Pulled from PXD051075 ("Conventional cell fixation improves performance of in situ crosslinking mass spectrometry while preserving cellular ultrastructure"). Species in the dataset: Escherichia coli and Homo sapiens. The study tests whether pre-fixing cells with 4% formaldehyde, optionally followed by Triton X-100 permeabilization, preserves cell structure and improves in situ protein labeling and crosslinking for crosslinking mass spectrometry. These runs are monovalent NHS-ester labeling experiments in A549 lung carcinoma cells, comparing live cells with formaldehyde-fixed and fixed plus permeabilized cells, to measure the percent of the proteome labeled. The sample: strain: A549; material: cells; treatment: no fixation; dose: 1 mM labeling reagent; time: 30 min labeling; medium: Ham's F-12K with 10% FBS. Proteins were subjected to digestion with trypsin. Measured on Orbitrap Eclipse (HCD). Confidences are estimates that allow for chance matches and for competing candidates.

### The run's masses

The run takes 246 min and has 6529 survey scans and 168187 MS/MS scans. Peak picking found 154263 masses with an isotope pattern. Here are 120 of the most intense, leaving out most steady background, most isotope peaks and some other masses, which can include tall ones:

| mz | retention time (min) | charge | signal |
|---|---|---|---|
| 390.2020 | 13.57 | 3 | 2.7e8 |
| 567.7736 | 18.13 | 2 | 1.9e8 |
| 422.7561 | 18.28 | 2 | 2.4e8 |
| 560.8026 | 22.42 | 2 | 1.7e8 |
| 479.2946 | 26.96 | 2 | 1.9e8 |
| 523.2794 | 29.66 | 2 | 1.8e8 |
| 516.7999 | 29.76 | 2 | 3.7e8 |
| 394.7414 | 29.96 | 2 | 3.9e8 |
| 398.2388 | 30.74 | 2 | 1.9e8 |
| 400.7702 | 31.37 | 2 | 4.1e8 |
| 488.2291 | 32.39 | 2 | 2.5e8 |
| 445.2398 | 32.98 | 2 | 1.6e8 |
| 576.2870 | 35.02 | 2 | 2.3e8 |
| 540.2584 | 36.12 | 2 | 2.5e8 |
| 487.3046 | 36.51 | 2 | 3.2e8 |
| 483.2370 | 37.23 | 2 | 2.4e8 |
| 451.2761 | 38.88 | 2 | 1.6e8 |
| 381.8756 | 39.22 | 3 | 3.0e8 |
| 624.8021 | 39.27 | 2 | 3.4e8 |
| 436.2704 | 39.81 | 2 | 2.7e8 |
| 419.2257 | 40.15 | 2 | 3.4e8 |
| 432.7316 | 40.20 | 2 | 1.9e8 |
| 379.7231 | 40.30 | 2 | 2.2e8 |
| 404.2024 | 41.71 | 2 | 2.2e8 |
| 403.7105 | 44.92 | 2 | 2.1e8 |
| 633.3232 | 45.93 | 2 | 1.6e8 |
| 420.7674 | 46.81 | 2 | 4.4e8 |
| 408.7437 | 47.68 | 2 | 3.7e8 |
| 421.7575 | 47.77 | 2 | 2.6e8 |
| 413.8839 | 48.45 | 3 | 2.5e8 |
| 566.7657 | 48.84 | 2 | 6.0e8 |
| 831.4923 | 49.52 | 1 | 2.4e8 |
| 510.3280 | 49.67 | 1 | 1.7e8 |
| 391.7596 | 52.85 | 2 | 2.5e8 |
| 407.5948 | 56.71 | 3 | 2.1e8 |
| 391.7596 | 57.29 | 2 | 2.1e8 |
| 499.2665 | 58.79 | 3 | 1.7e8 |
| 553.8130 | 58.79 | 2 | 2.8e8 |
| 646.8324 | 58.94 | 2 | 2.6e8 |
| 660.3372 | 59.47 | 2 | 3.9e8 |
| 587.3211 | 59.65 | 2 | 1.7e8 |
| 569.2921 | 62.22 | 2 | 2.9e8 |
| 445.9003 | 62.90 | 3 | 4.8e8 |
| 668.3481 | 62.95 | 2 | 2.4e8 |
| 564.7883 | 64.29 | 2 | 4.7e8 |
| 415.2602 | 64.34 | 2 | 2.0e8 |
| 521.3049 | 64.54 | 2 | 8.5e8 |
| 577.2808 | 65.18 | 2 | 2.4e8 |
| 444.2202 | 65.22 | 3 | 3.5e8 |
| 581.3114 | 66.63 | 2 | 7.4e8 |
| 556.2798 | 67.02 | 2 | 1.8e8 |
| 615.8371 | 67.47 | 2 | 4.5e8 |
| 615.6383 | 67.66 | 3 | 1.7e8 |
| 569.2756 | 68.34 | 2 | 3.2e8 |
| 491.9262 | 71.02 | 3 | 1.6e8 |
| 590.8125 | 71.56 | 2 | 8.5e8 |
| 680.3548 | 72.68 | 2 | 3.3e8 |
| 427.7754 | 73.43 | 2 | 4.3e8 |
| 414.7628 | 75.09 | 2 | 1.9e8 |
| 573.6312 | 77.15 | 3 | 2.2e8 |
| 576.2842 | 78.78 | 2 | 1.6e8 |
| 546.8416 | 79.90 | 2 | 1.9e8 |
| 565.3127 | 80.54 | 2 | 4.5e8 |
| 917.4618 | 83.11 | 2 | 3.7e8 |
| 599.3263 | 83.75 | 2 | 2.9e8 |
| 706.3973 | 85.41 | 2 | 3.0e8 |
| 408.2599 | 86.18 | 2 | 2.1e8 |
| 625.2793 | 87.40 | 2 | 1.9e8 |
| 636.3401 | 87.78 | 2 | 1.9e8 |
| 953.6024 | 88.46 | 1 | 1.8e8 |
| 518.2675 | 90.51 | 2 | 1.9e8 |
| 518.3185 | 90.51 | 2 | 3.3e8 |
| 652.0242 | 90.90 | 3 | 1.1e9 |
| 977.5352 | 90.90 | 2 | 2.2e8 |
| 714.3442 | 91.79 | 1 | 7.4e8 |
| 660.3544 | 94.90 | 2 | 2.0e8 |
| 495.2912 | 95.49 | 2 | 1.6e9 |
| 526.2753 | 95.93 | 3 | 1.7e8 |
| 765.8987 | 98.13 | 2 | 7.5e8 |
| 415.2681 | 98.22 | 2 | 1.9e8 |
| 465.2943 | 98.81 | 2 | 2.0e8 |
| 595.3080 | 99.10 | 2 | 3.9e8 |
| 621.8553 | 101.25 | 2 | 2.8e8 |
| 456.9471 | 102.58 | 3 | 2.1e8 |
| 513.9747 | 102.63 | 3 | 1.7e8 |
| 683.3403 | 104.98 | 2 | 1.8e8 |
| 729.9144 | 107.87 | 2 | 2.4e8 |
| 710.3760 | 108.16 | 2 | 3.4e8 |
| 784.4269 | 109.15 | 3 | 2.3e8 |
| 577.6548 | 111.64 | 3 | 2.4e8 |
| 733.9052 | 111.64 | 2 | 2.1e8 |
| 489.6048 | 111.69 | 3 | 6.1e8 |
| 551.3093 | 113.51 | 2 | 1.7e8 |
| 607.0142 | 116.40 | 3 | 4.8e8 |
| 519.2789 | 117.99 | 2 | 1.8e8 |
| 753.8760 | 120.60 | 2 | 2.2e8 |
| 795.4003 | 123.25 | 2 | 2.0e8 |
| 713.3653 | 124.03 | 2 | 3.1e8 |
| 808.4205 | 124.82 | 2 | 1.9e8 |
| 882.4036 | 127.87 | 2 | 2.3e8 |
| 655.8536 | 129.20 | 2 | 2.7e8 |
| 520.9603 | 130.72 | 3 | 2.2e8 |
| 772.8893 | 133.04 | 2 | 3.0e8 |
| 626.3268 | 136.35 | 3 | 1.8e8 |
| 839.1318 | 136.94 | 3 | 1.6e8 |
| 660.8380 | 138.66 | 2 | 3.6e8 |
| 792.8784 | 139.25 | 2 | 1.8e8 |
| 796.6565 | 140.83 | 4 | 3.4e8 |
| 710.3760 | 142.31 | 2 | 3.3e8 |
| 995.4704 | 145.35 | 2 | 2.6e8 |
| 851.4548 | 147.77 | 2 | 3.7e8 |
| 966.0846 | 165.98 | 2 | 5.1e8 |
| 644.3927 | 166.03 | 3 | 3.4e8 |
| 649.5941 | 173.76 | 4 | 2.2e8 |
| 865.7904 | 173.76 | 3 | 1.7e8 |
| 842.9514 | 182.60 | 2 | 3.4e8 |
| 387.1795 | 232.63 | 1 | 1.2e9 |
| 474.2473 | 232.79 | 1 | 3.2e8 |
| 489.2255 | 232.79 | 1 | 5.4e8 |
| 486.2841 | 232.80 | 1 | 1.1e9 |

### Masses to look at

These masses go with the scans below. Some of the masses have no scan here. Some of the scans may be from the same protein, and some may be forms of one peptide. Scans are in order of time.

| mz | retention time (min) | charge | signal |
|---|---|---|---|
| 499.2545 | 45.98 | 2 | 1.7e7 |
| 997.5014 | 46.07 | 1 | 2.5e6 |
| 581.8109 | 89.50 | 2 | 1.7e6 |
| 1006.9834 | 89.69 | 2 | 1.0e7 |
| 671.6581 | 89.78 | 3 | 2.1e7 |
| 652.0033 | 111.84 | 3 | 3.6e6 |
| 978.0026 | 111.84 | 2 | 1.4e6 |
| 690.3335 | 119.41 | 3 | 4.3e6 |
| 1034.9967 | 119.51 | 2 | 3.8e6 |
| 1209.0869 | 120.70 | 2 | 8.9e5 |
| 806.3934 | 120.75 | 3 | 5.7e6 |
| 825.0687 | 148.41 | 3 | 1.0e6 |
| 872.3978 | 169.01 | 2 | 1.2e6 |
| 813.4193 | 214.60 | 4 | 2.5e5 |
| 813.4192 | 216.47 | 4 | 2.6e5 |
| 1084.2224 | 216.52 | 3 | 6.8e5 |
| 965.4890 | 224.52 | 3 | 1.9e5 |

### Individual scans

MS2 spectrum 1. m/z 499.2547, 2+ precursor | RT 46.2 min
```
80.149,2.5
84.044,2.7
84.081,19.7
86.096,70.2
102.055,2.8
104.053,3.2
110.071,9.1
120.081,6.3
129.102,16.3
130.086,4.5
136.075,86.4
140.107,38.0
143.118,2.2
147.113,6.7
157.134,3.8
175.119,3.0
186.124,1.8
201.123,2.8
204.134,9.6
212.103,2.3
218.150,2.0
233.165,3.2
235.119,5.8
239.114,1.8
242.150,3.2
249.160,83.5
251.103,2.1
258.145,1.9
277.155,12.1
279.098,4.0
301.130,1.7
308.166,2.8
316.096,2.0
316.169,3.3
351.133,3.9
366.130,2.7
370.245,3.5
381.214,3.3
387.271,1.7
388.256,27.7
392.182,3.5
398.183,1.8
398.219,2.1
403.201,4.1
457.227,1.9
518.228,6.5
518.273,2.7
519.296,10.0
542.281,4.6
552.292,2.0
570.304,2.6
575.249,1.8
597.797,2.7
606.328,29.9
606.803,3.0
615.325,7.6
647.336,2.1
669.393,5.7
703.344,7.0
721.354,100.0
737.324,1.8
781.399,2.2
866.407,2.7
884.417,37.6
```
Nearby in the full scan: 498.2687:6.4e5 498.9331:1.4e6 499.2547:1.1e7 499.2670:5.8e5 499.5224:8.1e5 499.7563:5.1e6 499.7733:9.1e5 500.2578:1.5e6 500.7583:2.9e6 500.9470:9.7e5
Labelled peaks:
y1 +K 147.113
y2 +G 204.134
y3 +K[Propionyl] 388.256
y4 +M 519.296
y5 +S 606.328
y6 +D 721.354
y7 +Y 884.417
b2 +LY 277.155
b3 +D 392.182
y1-H2O 129.102
y1-NH3 130.086
y2-H2O 186.124
y3-H2O 370.245
y6-H2O 703.344
y7-H2O 866.407
a2 249.160
int. K[Propionyl]G 242.150
int. YD-CO 251.103
int. YD 279.098
int. MK[Propionyl] 316.169
int. YDS 366.130
int. SMK[Propionyl] 403.201
int. DSMK[Propionyl] 518.228
imm(K-NH3) 84.081
imm(L/I) 86.096
imm(M) 104.053
imm(Y) 136.075
Sequence: LYDSMK[Propionyl]GK - 90%
From: Annexin A2 (ANXA2, P07355) (or a close relative)

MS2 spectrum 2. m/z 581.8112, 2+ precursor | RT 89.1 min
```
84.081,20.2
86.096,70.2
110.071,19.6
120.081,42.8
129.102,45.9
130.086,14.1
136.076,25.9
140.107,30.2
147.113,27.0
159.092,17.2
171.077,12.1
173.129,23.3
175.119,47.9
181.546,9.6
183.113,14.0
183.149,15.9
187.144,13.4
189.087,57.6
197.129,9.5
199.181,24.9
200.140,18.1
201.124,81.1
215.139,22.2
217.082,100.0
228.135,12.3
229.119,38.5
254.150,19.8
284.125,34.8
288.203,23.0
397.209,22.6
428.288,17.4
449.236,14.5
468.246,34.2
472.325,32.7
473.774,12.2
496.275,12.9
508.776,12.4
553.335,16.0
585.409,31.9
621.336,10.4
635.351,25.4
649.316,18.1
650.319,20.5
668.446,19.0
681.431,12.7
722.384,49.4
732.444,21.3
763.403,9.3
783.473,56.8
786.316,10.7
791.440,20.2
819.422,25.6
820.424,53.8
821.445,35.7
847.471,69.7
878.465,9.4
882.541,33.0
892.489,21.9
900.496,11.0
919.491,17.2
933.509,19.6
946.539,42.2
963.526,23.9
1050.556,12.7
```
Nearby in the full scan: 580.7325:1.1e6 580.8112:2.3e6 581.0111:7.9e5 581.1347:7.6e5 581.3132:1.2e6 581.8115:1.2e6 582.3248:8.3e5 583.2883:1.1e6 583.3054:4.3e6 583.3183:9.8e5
Labelled peaks:
y1 +R 175.119
y2 +I 288.203
y3 +K[Propionyl] 472.325
y4 +L 585.409
y5 +M[Oxidation] 732.444
y6 +D 847.471
y7 +V 946.539
y7++ 473.774
b2 +SE 217.082
y5-CH4SO 668.446
y6-CH4SO 783.473
y7-CH4SO 882.541
a2 189.087
imm(L/I) 86.096
Sequence: SEVDM[Oxidation]LK[Propionyl]IR - 90%
From: Annexin A2 (ANXA2, P07355) (or a close relative)

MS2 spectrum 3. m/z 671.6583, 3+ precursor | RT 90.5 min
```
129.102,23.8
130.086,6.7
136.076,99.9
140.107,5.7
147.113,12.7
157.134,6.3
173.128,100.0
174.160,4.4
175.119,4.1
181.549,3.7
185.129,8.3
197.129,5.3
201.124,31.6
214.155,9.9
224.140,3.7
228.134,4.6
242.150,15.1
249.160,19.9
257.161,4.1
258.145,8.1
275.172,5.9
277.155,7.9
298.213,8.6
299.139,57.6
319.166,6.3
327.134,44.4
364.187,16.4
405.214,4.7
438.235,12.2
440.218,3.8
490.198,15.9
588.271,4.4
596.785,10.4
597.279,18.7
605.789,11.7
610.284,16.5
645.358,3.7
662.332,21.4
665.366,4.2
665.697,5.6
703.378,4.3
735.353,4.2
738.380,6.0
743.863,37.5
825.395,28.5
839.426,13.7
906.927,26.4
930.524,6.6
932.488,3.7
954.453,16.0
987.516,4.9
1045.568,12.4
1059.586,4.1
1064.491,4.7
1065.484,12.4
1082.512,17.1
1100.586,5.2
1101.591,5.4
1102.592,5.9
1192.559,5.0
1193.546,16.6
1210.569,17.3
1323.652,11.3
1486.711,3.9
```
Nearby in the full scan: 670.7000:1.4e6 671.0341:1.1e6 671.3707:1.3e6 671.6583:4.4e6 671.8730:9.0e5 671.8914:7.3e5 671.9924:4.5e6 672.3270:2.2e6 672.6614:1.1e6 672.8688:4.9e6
Labelled peaks:
y1 +K 147.113
y2 +Q 275.172
y3 +Y 438.235
y5 +GD 610.284
y6 +K 738.380
y7 +T 839.426
y8 +D 954.453
y9 +Q 1082.512
y10 +Q 1210.569
y10++ 605.789
y11 +I 1323.652
y11++ 662.332
y12 +Y 1486.711
y12++ 743.863
y13++ +Y 825.395
y14++ +Y 906.927
b2 +SL 201.124
b3 +Y 364.187
y1-H2O 129.102
y1-NH3 130.086
y2-H2O 257.161
y2-NH3 258.145
y9-NH3 1065.484
y10-H2O 1192.559
y10-NH3 1193.546
y10-H2O++ 596.785
y10-NH3++ 597.279
y12-NH3++ 735.353
a2 173.128
int. IQ-CO 214.155
int. IQ 242.150
int. LY-CO 249.160
int. LY 277.155
int. YY-CO 299.139
int. YY 327.134
int. YIQ 405.214
int. LYY 440.218
int. YYY 490.198
imm(Y) 136.076
Sequence: SLYYYIQQDTKGDYQK - 99%
From: Annexin A2 (ANXA2, P07355) (or a close relative)

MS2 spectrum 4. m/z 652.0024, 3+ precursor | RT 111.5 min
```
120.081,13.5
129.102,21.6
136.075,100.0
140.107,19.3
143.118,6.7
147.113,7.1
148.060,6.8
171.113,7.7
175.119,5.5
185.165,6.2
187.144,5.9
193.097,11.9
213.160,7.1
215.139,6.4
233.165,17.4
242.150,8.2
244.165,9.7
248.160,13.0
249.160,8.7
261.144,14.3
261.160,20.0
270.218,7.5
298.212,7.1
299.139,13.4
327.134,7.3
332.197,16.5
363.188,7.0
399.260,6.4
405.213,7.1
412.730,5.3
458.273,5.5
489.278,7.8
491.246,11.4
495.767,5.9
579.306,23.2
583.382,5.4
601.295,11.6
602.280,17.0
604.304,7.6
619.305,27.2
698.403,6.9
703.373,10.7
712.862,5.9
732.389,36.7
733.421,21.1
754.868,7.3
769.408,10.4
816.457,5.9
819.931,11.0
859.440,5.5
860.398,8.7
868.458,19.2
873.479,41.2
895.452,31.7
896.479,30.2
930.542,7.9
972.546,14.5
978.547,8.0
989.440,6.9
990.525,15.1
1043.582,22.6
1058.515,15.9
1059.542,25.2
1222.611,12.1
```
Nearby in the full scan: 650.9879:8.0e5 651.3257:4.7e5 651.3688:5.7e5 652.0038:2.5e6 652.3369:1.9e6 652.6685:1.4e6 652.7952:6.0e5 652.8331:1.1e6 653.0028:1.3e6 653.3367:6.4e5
Labelled peaks:
y1 +K 147.113
y2 +T 248.160
y3 +D 363.188
y4 +Q 491.246
y5 +Q 619.305
y6 +I 732.389
y7 +Y 895.452
y8 +Y 1058.515
b3 +K[Propionyl]YG 405.213
b6 +KSL 733.421
b7 +Y 896.479
b8 +Y 1059.542
b9 +Y 1222.611
y1-H2O 129.102
y5-H2O 601.295
y5-NH3 602.280
int. IQ 242.150
int. YY-CO 299.139
int. YY 327.134
imm(Y) 136.075
Sequence: K[Propionyl]YGKSLYYYIQQDTK - 70%; or KYGK[Propionyl]SLYYYIQQDTK - 20%
From: Annexin A2 (ANXA2, P07355) (or a close relative)

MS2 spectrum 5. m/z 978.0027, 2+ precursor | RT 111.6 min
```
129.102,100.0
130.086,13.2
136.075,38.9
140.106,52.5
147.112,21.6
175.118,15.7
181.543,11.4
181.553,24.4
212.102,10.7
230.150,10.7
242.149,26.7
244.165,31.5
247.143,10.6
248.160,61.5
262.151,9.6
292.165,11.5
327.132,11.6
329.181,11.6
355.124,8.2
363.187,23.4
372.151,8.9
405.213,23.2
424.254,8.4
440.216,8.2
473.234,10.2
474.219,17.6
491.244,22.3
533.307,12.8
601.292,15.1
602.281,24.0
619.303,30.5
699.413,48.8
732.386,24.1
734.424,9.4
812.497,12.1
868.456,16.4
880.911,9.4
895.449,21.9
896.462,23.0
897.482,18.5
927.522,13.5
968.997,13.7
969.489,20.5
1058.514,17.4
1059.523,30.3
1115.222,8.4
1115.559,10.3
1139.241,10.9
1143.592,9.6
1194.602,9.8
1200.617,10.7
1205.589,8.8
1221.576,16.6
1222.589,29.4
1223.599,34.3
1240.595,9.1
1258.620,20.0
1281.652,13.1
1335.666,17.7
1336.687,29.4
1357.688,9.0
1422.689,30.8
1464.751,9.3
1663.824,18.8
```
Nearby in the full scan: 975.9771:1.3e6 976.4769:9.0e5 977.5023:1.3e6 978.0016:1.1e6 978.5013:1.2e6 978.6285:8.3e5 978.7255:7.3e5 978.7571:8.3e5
Labelled peaks:
y1 +K 147.112
y2 +T 248.160
y3 +D 363.187
y4 +Q 491.244
y5 +Q 619.303
y6 +I 732.386
y7 +Y 895.449
y8 +Y 1058.514
y9 +Y 1221.576
y13 1663.824
b2 +KY 292.165
b6 734.424
b7 +Y 897.482
b9 +YY 1223.599
b10 +I 1336.687
b11 +Q 1464.751
y1-H2O 129.102
y1-NH3 130.086
y2-H2O 230.150
y4-H2O 473.234
y4-NH3 474.219
y5-H2O 601.292
y5-NH3 602.281
b9-H2O 1205.589
p-H2O++ 968.997
p-NH3++ 969.489
int. IQ 242.149
int. YY 327.132
int. QQD 372.151
int. YIQ 405.213
int. LYY 440.216
imm(Y) 136.075
Sequence: KYGK[Carbamidomethyl]SLYYYIQQDTK - 70%
From: Annexin A2 (ANXA2, P07355) (or a close relative), if the peptide is right

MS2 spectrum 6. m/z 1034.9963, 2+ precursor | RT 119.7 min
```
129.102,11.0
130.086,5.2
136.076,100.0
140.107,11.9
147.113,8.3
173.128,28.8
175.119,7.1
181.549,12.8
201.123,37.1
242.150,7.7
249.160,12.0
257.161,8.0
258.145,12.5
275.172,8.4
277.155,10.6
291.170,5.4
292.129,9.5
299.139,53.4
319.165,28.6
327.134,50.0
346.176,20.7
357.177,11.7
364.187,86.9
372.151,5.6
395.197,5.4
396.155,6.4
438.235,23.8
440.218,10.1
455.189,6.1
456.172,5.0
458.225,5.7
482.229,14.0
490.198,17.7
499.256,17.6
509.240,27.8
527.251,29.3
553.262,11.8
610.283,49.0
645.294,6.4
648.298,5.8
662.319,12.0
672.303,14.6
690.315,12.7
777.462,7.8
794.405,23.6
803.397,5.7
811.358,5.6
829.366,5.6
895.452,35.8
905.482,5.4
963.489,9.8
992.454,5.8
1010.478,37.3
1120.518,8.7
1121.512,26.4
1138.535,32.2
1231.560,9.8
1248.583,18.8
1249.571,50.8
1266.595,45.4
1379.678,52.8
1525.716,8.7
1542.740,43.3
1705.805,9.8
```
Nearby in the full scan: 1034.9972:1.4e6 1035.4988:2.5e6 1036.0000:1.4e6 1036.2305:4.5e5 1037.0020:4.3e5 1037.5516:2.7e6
Against scan 3, the neutral mass is about 56.02 Da heavier. Shared peaks include scan 3's b2, b3, y1, y2, y3 and y5. Shifted by that mass: that scan's y6 to 794.405, y7 to 895.452, y8 to 1010.478, y9 to 1138.535, y10 to 1266.595.
Labelled peaks:
y1 +K 147.113
y2 +Q 275.172
y3 +Y 438.235
y4 +D 553.262
y5 +G 610.283
y6 +K[Propionyl] 794.405
y7 +T 895.452
y8 +D 1010.478
y9 +Q 1138.535
y10 +Q 1266.595
y11 +I 1379.678
y12 +Y 1542.740
y13 +Y 1705.805
b2 +SL 201.123
b3 +Y 364.187
b4 +Y 527.251
b5 +Y 690.315
b6 +I 803.397
y1-H2O 129.102
y1-NH3 130.086
y2-H2O 257.161
y2-NH3 258.145
y9-H2O 1120.518
y9-NH3 1121.512
y10-H2O 1248.583
y10-NH3 1249.571
y12-NH3 1525.716
b3-H2O 346.176
b4-H2O 509.240
b5-H2O 672.303
a2 173.128
a4 499.256
a5 662.319
int. IQ 242.150
int. LY-CO 249.160
int. LY 277.155
int. YQ 292.129
int. YY-CO 299.139
int. YY 327.134
int. K[Propionyl]GD 357.177
int. QQD 372.151
int. LYY 440.218
int. DTK[Propionyl]G 458.225
int. YYY 490.198
imm(Y) 136.076
Sequence: SLYYYIQQDTK[Propionyl]GDYQK - 90%
From: Annexin A2 (ANXA2, P07355) (or a close relative)

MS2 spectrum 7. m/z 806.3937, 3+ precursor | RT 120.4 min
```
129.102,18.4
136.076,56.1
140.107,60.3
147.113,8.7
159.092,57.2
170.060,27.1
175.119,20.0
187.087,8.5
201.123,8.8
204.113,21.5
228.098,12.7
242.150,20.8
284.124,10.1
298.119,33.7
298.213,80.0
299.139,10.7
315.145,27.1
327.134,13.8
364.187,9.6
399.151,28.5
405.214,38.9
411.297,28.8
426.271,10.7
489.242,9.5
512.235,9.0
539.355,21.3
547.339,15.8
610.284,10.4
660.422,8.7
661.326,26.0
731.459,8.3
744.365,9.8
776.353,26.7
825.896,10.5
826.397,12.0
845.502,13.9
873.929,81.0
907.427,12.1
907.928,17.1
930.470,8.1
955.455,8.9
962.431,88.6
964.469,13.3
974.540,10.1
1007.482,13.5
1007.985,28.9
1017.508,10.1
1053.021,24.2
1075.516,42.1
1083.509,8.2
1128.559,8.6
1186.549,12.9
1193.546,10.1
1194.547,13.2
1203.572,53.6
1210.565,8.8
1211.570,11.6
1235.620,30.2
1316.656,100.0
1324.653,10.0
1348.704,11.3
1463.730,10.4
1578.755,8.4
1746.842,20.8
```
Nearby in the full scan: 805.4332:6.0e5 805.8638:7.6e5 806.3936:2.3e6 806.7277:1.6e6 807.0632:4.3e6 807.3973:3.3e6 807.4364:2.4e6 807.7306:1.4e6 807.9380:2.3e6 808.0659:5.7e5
Labelled peaks:
y1 +K 147.113
y5 610.284
y10 1210.565
b3 +YGK[Propionyl] 405.214
b11 1463.730
b12 +D 1578.755
y1-H2O 129.102
y10-NH3 1193.546
imm(Y) 136.076
y10-NH3 13C 1194.547
y10 13C 1211.570
Sequence: YGK[Propionyl]SLYYYIQQDTKGDYQK - 40%
From: Annexin A2 (ANXA2, P07355) (or a close relative), if the peptide is right

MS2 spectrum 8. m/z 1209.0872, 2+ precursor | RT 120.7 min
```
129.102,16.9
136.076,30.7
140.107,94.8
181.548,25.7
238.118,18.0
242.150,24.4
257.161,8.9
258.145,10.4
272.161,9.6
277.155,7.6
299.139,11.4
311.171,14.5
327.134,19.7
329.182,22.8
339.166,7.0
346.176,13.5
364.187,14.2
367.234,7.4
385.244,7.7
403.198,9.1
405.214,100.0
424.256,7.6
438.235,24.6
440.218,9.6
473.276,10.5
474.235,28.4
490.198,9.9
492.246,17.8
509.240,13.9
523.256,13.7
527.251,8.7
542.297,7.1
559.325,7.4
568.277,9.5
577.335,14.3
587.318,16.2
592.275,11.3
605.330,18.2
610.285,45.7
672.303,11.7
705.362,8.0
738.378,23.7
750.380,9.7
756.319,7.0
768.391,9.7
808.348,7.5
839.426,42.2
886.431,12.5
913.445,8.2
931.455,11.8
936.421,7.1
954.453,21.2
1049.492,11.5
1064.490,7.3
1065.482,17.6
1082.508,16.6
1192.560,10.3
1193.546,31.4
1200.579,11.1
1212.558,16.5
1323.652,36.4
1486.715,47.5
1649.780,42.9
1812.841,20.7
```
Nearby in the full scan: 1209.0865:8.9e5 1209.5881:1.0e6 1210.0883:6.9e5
Against scan 6, this peptide measures about 348.18 Da heavier. Recurring here: scan 6's y3 and y5. Moved by the same mass: scan 6's y9 to 1486.715 (y12 here).
Labelled peaks:
y3 +YQK 438.235
y5 +GD 610.285
y6 +K 738.378
y7 +T 839.426
y8 +D 954.453
y9 +Q 1082.508
y11 +IQ 1323.652
y12 +Y 1486.715
y13 +Y 1649.780
y14 +Y 1812.841
b3 +YGK[Propionyl] 405.214
b4 +S 492.246
b5 +L 605.330
b6 +Y 768.391
b7 +Y 931.455
y1-H2O 129.102
y2-H2O 257.161
y2-NH3 258.145
y5-H2O 592.275
y9-NH3 1065.482
y10-H2O 1192.560
y10-NH3 1193.546
b4-H2O 474.235
b5-H2O 587.318
b6-H2O 750.380
b7-H2O 913.445
a5 577.335
p-NH3++ 1200.579
int. GK[Propionyl] 242.150
int. K[Propionyl]S 272.161
int. LY 277.155
int. YY-CO 299.139
int. GK[Propionyl]S-H2O 311.171
int. YY 327.134
int. GK[Propionyl]S 329.182
int. SLY-H2O 346.176
int. SLY 364.187
int. K[Propionyl]SL-H2O 367.234
int. K[Propionyl]SL 385.244
int. LYY 440.218
int. YYY 490.198
int. SLYY 527.251
int. YYIQ 568.277
imm(Y) 136.076
Sequence: YGK[Propionyl]SLYYYIQQDTKGDYQK - 90%
From: Annexin A2 (ANXA2, P07355) (or a close relative)

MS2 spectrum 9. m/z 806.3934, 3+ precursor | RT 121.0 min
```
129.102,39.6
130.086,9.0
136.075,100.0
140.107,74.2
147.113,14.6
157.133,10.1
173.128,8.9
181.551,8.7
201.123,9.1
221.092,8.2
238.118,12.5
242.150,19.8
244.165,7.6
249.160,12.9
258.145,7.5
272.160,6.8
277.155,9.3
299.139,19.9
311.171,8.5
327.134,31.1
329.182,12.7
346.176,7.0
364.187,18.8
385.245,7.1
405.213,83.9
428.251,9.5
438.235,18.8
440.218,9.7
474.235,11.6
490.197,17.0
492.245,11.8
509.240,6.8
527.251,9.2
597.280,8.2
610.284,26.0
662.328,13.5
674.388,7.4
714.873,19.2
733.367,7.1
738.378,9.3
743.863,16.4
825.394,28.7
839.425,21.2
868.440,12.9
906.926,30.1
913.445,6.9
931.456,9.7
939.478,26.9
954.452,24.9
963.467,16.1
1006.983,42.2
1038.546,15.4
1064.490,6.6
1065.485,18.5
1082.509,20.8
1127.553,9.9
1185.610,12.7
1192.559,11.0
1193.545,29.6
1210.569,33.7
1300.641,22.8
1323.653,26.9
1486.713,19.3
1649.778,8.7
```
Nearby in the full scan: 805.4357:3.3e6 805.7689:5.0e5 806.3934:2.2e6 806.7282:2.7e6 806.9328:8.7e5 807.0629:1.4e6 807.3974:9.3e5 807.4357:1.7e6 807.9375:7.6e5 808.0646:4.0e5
The same neutral mass as scan 8, at another charge and at about the same time. Shared peaks include scan 8's y5, y6, y7, y8, y9, y11, y12 and y13.
Labelled peaks:
y1 +K 147.113
y3 +YQ 438.235
y5 +GD 610.284
y6 +K 738.378
y7 +T 839.425
y8 +D 954.452
y9 +Q 1082.509
y10 +Q 1210.569
y11 +I 1323.653
y11++ 662.328
y12 +Y 1486.713
y12++ 743.863
y13 +Y 1649.778
y13++ 825.394
y14++ +Y 906.926
y15++ +L 963.467
y16++ +S 1006.983
y18++ +GK[Propionyl] 1127.553
b2 +YG 221.092
b3 +K[Propionyl] 405.213
b4 +S 492.245
b7 +LYY 931.456
y1-H2O 129.102
y1-NH3 130.086
y2-NH3 258.145
y9-NH3 1065.485
y10-H2O 1192.559
y10-NH3 1193.545
y10-NH3++ 597.280
b4-H2O 474.235
b7-H2O 913.445
int. SL-CO 173.128
int. SL 201.123
int. GK[Propionyl] 242.150
int. K[Propionyl]S-CO 244.165
int. LY-CO 249.160
int. K[Propionyl]S 272.160
int. LY 277.155
int. YY-CO 299.139
int. GK[Propionyl]S-H2O 311.171
int. YY 327.134
int. GK[Propionyl]S 329.182
int. SLY-H2O 346.176
int. SLY 364.187
int. K[Propionyl]SL 385.245
int. LYY 440.218
int. YYY 490.197
int. SLYY 527.251
imm(Y) 136.075
Sequence: YGK[Propionyl]SLYYYIQQDTKGDYQK - 90%
From: Annexin A2 (ANXA2, P07355) (or a close relative)

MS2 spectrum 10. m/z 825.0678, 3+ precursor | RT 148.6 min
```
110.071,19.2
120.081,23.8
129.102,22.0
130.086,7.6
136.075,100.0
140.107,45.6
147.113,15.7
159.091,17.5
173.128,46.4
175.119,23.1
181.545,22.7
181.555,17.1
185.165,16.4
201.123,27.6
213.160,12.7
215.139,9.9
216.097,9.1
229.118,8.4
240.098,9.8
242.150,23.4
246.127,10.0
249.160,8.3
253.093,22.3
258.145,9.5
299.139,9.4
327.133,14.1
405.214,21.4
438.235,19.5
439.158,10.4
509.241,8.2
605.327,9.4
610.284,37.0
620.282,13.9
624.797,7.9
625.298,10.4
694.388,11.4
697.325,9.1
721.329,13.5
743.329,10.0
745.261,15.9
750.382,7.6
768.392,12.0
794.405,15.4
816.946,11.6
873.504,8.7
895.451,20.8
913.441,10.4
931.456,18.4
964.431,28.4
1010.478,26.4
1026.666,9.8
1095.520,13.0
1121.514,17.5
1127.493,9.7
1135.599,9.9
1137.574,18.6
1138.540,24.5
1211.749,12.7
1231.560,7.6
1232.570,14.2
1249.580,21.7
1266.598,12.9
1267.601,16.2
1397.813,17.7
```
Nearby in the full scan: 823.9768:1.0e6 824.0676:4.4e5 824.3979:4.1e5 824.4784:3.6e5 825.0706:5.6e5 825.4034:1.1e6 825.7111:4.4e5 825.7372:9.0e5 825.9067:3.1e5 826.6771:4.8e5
Compared with scan 8, this peptide measures about 56.02 Da heavier. The peaks in common include scan 8's b3, b5, b6, b7, y3 and y5. Shifted by that mass: that scan's y6 to 794.405, y7 to 895.451, y8 to 1010.478, y9 to 1138.540.
Labelled peaks:
y1 +K 147.113
y3 +YQ 438.235
y5 +GD 610.284
y6 +K[Propionyl] 794.405
y7 +T 895.451
y8 +D 1010.478
y9 +Q 1138.540
y10 +Q 1266.598
b3 +YGK[Propionyl] 405.214
b5 +SL 605.327
b6 +Y 768.392
b7 +Y 931.456
y1-H2O 129.102
y1-NH3 130.086
y2-NH3 258.145
y9-NH3 1121.514
y10-NH3 1249.580
y10-H2O++ 624.797
b6-H2O 750.382
b7-H2O 913.441
imm(Y) 136.075
y10-H2O++ 13C 625.298
y10 13C 1267.601
Sequence: YGK[Propionyl]SLYYYIQQDTK[Propionyl]GDYQK - 90%
From: Annexin A2 (ANXA2, P07355) (or a close relative)

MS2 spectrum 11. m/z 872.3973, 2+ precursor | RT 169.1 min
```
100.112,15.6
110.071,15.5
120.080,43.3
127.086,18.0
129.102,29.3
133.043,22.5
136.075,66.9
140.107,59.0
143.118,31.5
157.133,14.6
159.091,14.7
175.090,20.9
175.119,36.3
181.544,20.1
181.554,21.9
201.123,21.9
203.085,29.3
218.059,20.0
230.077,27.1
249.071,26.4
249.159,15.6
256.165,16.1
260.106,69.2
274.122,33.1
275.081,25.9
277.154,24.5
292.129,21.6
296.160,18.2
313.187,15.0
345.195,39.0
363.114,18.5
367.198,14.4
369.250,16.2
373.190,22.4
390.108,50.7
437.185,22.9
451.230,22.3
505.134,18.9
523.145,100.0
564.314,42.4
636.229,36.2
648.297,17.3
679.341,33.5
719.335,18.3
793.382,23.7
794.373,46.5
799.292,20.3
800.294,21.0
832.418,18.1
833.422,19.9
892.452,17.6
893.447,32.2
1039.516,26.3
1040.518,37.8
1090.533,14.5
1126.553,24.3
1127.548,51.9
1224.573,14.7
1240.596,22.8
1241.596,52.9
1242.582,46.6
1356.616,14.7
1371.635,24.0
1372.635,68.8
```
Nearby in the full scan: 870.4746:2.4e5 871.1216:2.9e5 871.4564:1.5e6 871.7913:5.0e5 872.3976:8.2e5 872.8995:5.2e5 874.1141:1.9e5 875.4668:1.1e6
Labelled peaks:
y2 +DD 249.071
y4 +GG 363.114
y5 +C[Carbamidomethyl] 523.145
y6 +L 636.229
y7 +Y 799.292
b5 648.297
b6 +A 719.335
b7 +L 832.418
y5-H2O 505.134
imm(C(cam)) 133.043
imm(Y) 136.075
y7 13C 800.294
Sequence: GDYQK[Propionyl]ALLYLC[Carbamidomethyl]GGDD - 85%
From: Annexin A2 (ANXA2, P07355) (or a close relative)

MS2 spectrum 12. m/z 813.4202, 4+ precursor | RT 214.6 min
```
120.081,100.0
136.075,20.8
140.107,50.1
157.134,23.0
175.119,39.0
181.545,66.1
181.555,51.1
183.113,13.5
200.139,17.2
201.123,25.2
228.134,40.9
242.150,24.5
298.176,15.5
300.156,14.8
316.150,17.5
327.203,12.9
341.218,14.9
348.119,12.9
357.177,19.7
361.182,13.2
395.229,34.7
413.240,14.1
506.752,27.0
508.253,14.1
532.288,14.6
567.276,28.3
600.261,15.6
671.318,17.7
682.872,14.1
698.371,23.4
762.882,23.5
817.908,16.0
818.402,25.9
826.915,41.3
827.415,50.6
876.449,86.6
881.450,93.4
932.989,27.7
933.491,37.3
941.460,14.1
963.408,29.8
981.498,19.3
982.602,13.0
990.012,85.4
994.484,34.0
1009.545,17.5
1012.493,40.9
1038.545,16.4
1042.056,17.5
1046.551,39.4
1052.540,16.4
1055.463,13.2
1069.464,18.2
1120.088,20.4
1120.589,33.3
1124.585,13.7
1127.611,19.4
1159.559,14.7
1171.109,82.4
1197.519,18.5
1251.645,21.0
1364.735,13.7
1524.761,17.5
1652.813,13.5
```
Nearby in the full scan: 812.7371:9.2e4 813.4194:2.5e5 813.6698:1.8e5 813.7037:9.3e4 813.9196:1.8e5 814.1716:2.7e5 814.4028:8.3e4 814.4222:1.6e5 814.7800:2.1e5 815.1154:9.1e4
Labelled peaks:
y1 +R 175.119
y3 +AD 361.182
y4 +F 508.253
y5 +Y 671.318
y7 +PL 881.450
y8 +K 1009.545
y10 +QN 1251.645
y11 +I 1364.735
y11++ 682.872
y12 +C[Carbamidomethyl] 1524.761
y12++ 762.882
y13 +Q 1652.813
y13++ 826.915
y14++ +V 876.449
y15++ +L 932.989
y16++ +N 990.012
y17++ +L 1046.551
y18++ +F 1120.088
b3 +EVK[Propionyl] 413.240
b6 +GDL 698.371
b7 +E 827.415
b8 +N 941.460
b9 +A 1012.493
b9++ 506.752
b10 +F 1159.559
y13-H2O++ 817.908
y13-NH3++ 818.402
y16-NH3++ 981.498
b3-H2O 395.229
b5-H2O 567.276
b9-H2O 994.484
a2 201.123
int. LN-CO 200.139
int. LN 228.134
int. K[Propionyl]G 242.150
int. NLV 327.203
int. VK[Propionyl]G 341.218
int. K[Propionyl]GD 357.177
imm(F) 120.081
imm(Y) 136.075
y15++ 13C 933.491
y18++ 13C 1120.589
Sequence: EVK[Propionyl]GDLENAFLNLVQC[Carbamidomethyl]IQNKPLYFADR - 55%
From: Annexin A2 (ANXA2, P07355), if the peptide is right

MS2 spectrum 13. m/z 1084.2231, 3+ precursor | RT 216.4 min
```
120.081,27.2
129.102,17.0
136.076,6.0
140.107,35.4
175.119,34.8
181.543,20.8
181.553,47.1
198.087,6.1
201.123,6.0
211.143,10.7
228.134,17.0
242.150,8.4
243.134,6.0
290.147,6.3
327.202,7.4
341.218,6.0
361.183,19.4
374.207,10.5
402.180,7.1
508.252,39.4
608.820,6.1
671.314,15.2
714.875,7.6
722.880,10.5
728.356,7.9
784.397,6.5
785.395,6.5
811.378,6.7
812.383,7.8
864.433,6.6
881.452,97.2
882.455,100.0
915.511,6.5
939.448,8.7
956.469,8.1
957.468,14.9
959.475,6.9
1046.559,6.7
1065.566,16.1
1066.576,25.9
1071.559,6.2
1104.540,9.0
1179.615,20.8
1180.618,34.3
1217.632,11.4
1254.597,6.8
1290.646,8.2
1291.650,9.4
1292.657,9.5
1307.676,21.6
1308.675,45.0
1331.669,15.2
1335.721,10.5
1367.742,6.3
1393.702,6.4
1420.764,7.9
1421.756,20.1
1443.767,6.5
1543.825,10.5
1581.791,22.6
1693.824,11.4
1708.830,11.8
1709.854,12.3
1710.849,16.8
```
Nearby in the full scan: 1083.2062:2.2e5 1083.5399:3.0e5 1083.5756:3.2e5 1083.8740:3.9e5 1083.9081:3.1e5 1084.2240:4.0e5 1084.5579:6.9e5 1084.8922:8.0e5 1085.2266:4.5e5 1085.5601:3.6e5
Labelled peaks:
y1 +R 175.119
y2 +D 290.147
y3 +A 361.183
y4 +F 508.252
y5 +Y 671.314
y6 +L 784.397
y7 +P 881.452
y8 +K[Propionyl] 1065.566
y9 +N 1179.615
y10 +Q 1307.676
y11 +I 1420.764
y13 +QC[Carbamidomethyl] 1708.830
b9 956.469
b11++ +FL 608.820
b13 +NL 1443.767
y7-NH3 864.433
y10-NH3 1290.646
b9-NH3 939.448
a2 201.123
int. NLV 327.202
int. LNL 341.218
int. PLY 374.207
int. QC[Carbamidomethyl]I 402.180
imm(F) 120.081
imm(Y) 136.076
y6 13C 785.395
y7 13C 882.455
y10-NH3 13C 1291.650
y10-NH3 13C2 1292.657
Sequence: EVKGDLENAFLNLVQC[Carbamidomethyl]IQNK[Propionyl]PLYFADR - 90%
From: Annexin A2 (ANXA2, P07355)

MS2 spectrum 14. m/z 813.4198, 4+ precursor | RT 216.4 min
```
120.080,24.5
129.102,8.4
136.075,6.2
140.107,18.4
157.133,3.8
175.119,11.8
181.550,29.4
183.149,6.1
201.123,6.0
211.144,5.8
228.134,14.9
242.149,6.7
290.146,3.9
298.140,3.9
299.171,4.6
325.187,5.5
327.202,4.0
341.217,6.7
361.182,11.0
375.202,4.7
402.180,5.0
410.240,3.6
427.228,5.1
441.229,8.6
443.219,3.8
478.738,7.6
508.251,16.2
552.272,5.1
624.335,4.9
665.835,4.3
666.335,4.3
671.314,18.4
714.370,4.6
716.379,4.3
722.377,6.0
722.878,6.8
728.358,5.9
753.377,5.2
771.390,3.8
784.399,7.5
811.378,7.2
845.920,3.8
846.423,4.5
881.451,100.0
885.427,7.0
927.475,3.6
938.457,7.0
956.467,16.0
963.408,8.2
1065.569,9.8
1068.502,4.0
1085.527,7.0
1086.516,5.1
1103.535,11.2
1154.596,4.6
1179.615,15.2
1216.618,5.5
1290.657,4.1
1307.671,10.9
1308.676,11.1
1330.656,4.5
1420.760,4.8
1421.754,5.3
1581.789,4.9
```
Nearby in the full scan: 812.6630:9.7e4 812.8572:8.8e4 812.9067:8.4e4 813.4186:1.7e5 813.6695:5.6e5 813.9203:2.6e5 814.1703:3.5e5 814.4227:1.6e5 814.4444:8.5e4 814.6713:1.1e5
Same neutral mass as scan 13, at another charge and at about the same time. Shared peaks include that scan's y4, y5, y6, y7, y8, y9, y10 and y11.
Labelled peaks:
y1 +R 175.119
y2 +D 290.146
y3 +A 361.182
y4 +F 508.251
y5 +Y 671.314
y6 +L 784.399
y7 +P 881.451
y7++ 441.229
y8 +K[Propionyl] 1065.569
y9 +N 1179.615
y10 +Q 1307.671
y11 +I 1420.760
b7 771.390
b8 +N 885.427
b8++ 443.219
b9 +A 956.467
b9++ 478.738
b10 +F 1103.535
b10++ 552.272
b11 +L 1216.618
b12 +N 1330.656
b12++ 665.835
b13++ +L 722.377
y13-H2O++ 845.920
b6-H2O 624.335
b7-H2O 753.377
b9-H2O 938.457
b10-H2O 1085.527
b10-NH3 1086.516
a2 201.123
int. PL-CO 183.149
int. PL 211.144
int. LN 228.134
int. IQ 242.149
int. NK[Propionyl] 299.171
int. NLV 327.202
int. LNL 341.217
int. FLN 375.202
int. QC[Carbamidomethyl]I 402.180
int. QNK[Propionyl] 427.228
imm(F) 120.080
imm(Y) 136.075
b12++ 13C 666.335
b13++ 13C 722.878
y13-H2O++ 13C 846.423
y10 13C 1308.676
y11 13C 1421.754
Sequence: EVKGDLENAFLNLVQC[Carbamidomethyl]IQNK[Propionyl]PLYFADR - 90%
From: Annexin A2 (ANXA2, P07355)

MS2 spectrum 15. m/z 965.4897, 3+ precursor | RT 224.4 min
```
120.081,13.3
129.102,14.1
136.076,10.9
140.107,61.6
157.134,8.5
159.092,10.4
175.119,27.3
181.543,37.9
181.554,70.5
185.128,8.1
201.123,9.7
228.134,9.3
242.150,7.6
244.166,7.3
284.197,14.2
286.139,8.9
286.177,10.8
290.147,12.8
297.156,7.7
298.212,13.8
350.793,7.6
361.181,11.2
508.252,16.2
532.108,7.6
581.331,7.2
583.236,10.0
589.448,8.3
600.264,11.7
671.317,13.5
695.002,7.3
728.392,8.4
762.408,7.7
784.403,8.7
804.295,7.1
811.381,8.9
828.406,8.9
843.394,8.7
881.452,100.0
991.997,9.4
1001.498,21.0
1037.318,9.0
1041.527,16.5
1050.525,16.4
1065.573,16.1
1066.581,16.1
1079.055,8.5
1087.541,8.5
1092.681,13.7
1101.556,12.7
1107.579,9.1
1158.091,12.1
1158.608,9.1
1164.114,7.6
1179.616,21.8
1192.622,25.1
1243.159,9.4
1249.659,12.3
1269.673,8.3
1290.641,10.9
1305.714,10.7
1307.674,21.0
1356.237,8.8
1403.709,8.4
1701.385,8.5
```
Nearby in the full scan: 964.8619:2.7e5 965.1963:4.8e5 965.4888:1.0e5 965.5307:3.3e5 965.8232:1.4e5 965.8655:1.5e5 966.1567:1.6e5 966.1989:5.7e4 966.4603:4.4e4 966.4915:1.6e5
Against scan 13, this peptide measures about 356.20 Da lighter. Shared peaks include that scan's y3, y4, y5, y6, y7, y8, y9 and y10. Moved by the same mass: that scan's b9 to 600.264 (b6 here).
Labelled peaks:
y1 +R 175.119
y2 +D 290.147
y3 +A 361.181
y4 +F 508.252
y5 +Y 671.317
y6 +L 784.403
y7 +P 881.452
y8 +K[Propionyl] 1065.573
y9 +N 1179.616
y10 +Q 1307.674
b3 +GDL 286.139
b6 +ENA 600.264
b10 1087.541
y10-NH3 1290.641
b6-NH3 583.236
b8-NH3 843.394
imm(F) 120.081
imm(Y) 136.076
y8 13C 1066.581
Sequence: GDLENAFLNLVQC[Carbamidomethyl]IQNK[Propionyl]PLYFADR - 90%
From: Annexin A2 (ANXA2, P07355)

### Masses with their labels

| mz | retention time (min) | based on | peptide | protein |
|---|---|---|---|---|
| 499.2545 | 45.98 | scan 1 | LYDSMK[Propionyl]GK | ANXA2 (or a close relative) |
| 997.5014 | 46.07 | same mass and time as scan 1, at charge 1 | LYDSMK[Propionyl]GK | ANXA2 (or a close relative) |
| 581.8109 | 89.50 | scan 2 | SEVDM[Oxidation]LK[Propionyl]IR | ANXA2 (or a close relative) |
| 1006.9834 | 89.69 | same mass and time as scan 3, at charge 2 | SLYYYIQQDTKGDYQK | ANXA2 (or a close relative) |
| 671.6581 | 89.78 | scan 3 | SLYYYIQQDTKGDYQK | ANXA2 (or a close relative) |
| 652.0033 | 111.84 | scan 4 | K[Propionyl]YGKSLYYYIQQDTK (site uncertain) | ANXA2 (or a close relative) |
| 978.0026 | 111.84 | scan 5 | KYGK[Carbamidomethyl]SLYYYIQQDTK (uncertain) | ANXA2 (or a close relative), if the peptide is right |
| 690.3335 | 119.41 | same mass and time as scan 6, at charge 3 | SLYYYIQQDTK[Propionyl]GDYQK | ANXA2 (or a close relative) |
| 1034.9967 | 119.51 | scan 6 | SLYYYIQQDTK[Propionyl]GDYQK | ANXA2 (or a close relative) |
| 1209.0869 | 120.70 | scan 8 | YGK[Propionyl]SLYYYIQQDTKGDYQK | ANXA2 (or a close relative) |
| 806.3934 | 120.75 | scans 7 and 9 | YGK[Propionyl]SLYYYIQQDTKGDYQK | ANXA2 (or a close relative) |
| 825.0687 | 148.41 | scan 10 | YGK[Propionyl]SLYYYIQQDTK[Propionyl]GDYQK | ANXA2 (or a close relative) |
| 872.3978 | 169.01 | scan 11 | GDYQK[Propionyl]ALLYLC[Carbamidomethyl]GGDD | ANXA2 (or a close relative) |
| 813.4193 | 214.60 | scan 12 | EVK[Propionyl]GDLENAFLNLVQC[Carbamidomethyl]IQNKPLYFADR (uncertain) | ANXA2, if the peptide is right |
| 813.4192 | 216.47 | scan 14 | EVKGDLENAFLNLVQC[Carbamidomethyl]IQNK[Propionyl]PLYFADR | ANXA2 |
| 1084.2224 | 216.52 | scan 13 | EVKGDLENAFLNLVQC[Carbamidomethyl]IQNK[Propionyl]PLYFADR | ANXA2 |
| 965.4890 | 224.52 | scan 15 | GDLENAFLNLVQC[Carbamidomethyl]IQNK[Propionyl]PLYFADR | ANXA2 |

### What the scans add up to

- Scans 1, 2, 3, 4, 6, 8, 9, 10, 11, 13, 14 and 15: 8 peptides of Annexin A2 (ANXA2, P07355). These scans cover residues 247-281, 296-304 and 310-339 of its 339 residues. 6 of the peptides could also come from a close relative. Scans 5, 7 and 12 may belong here too.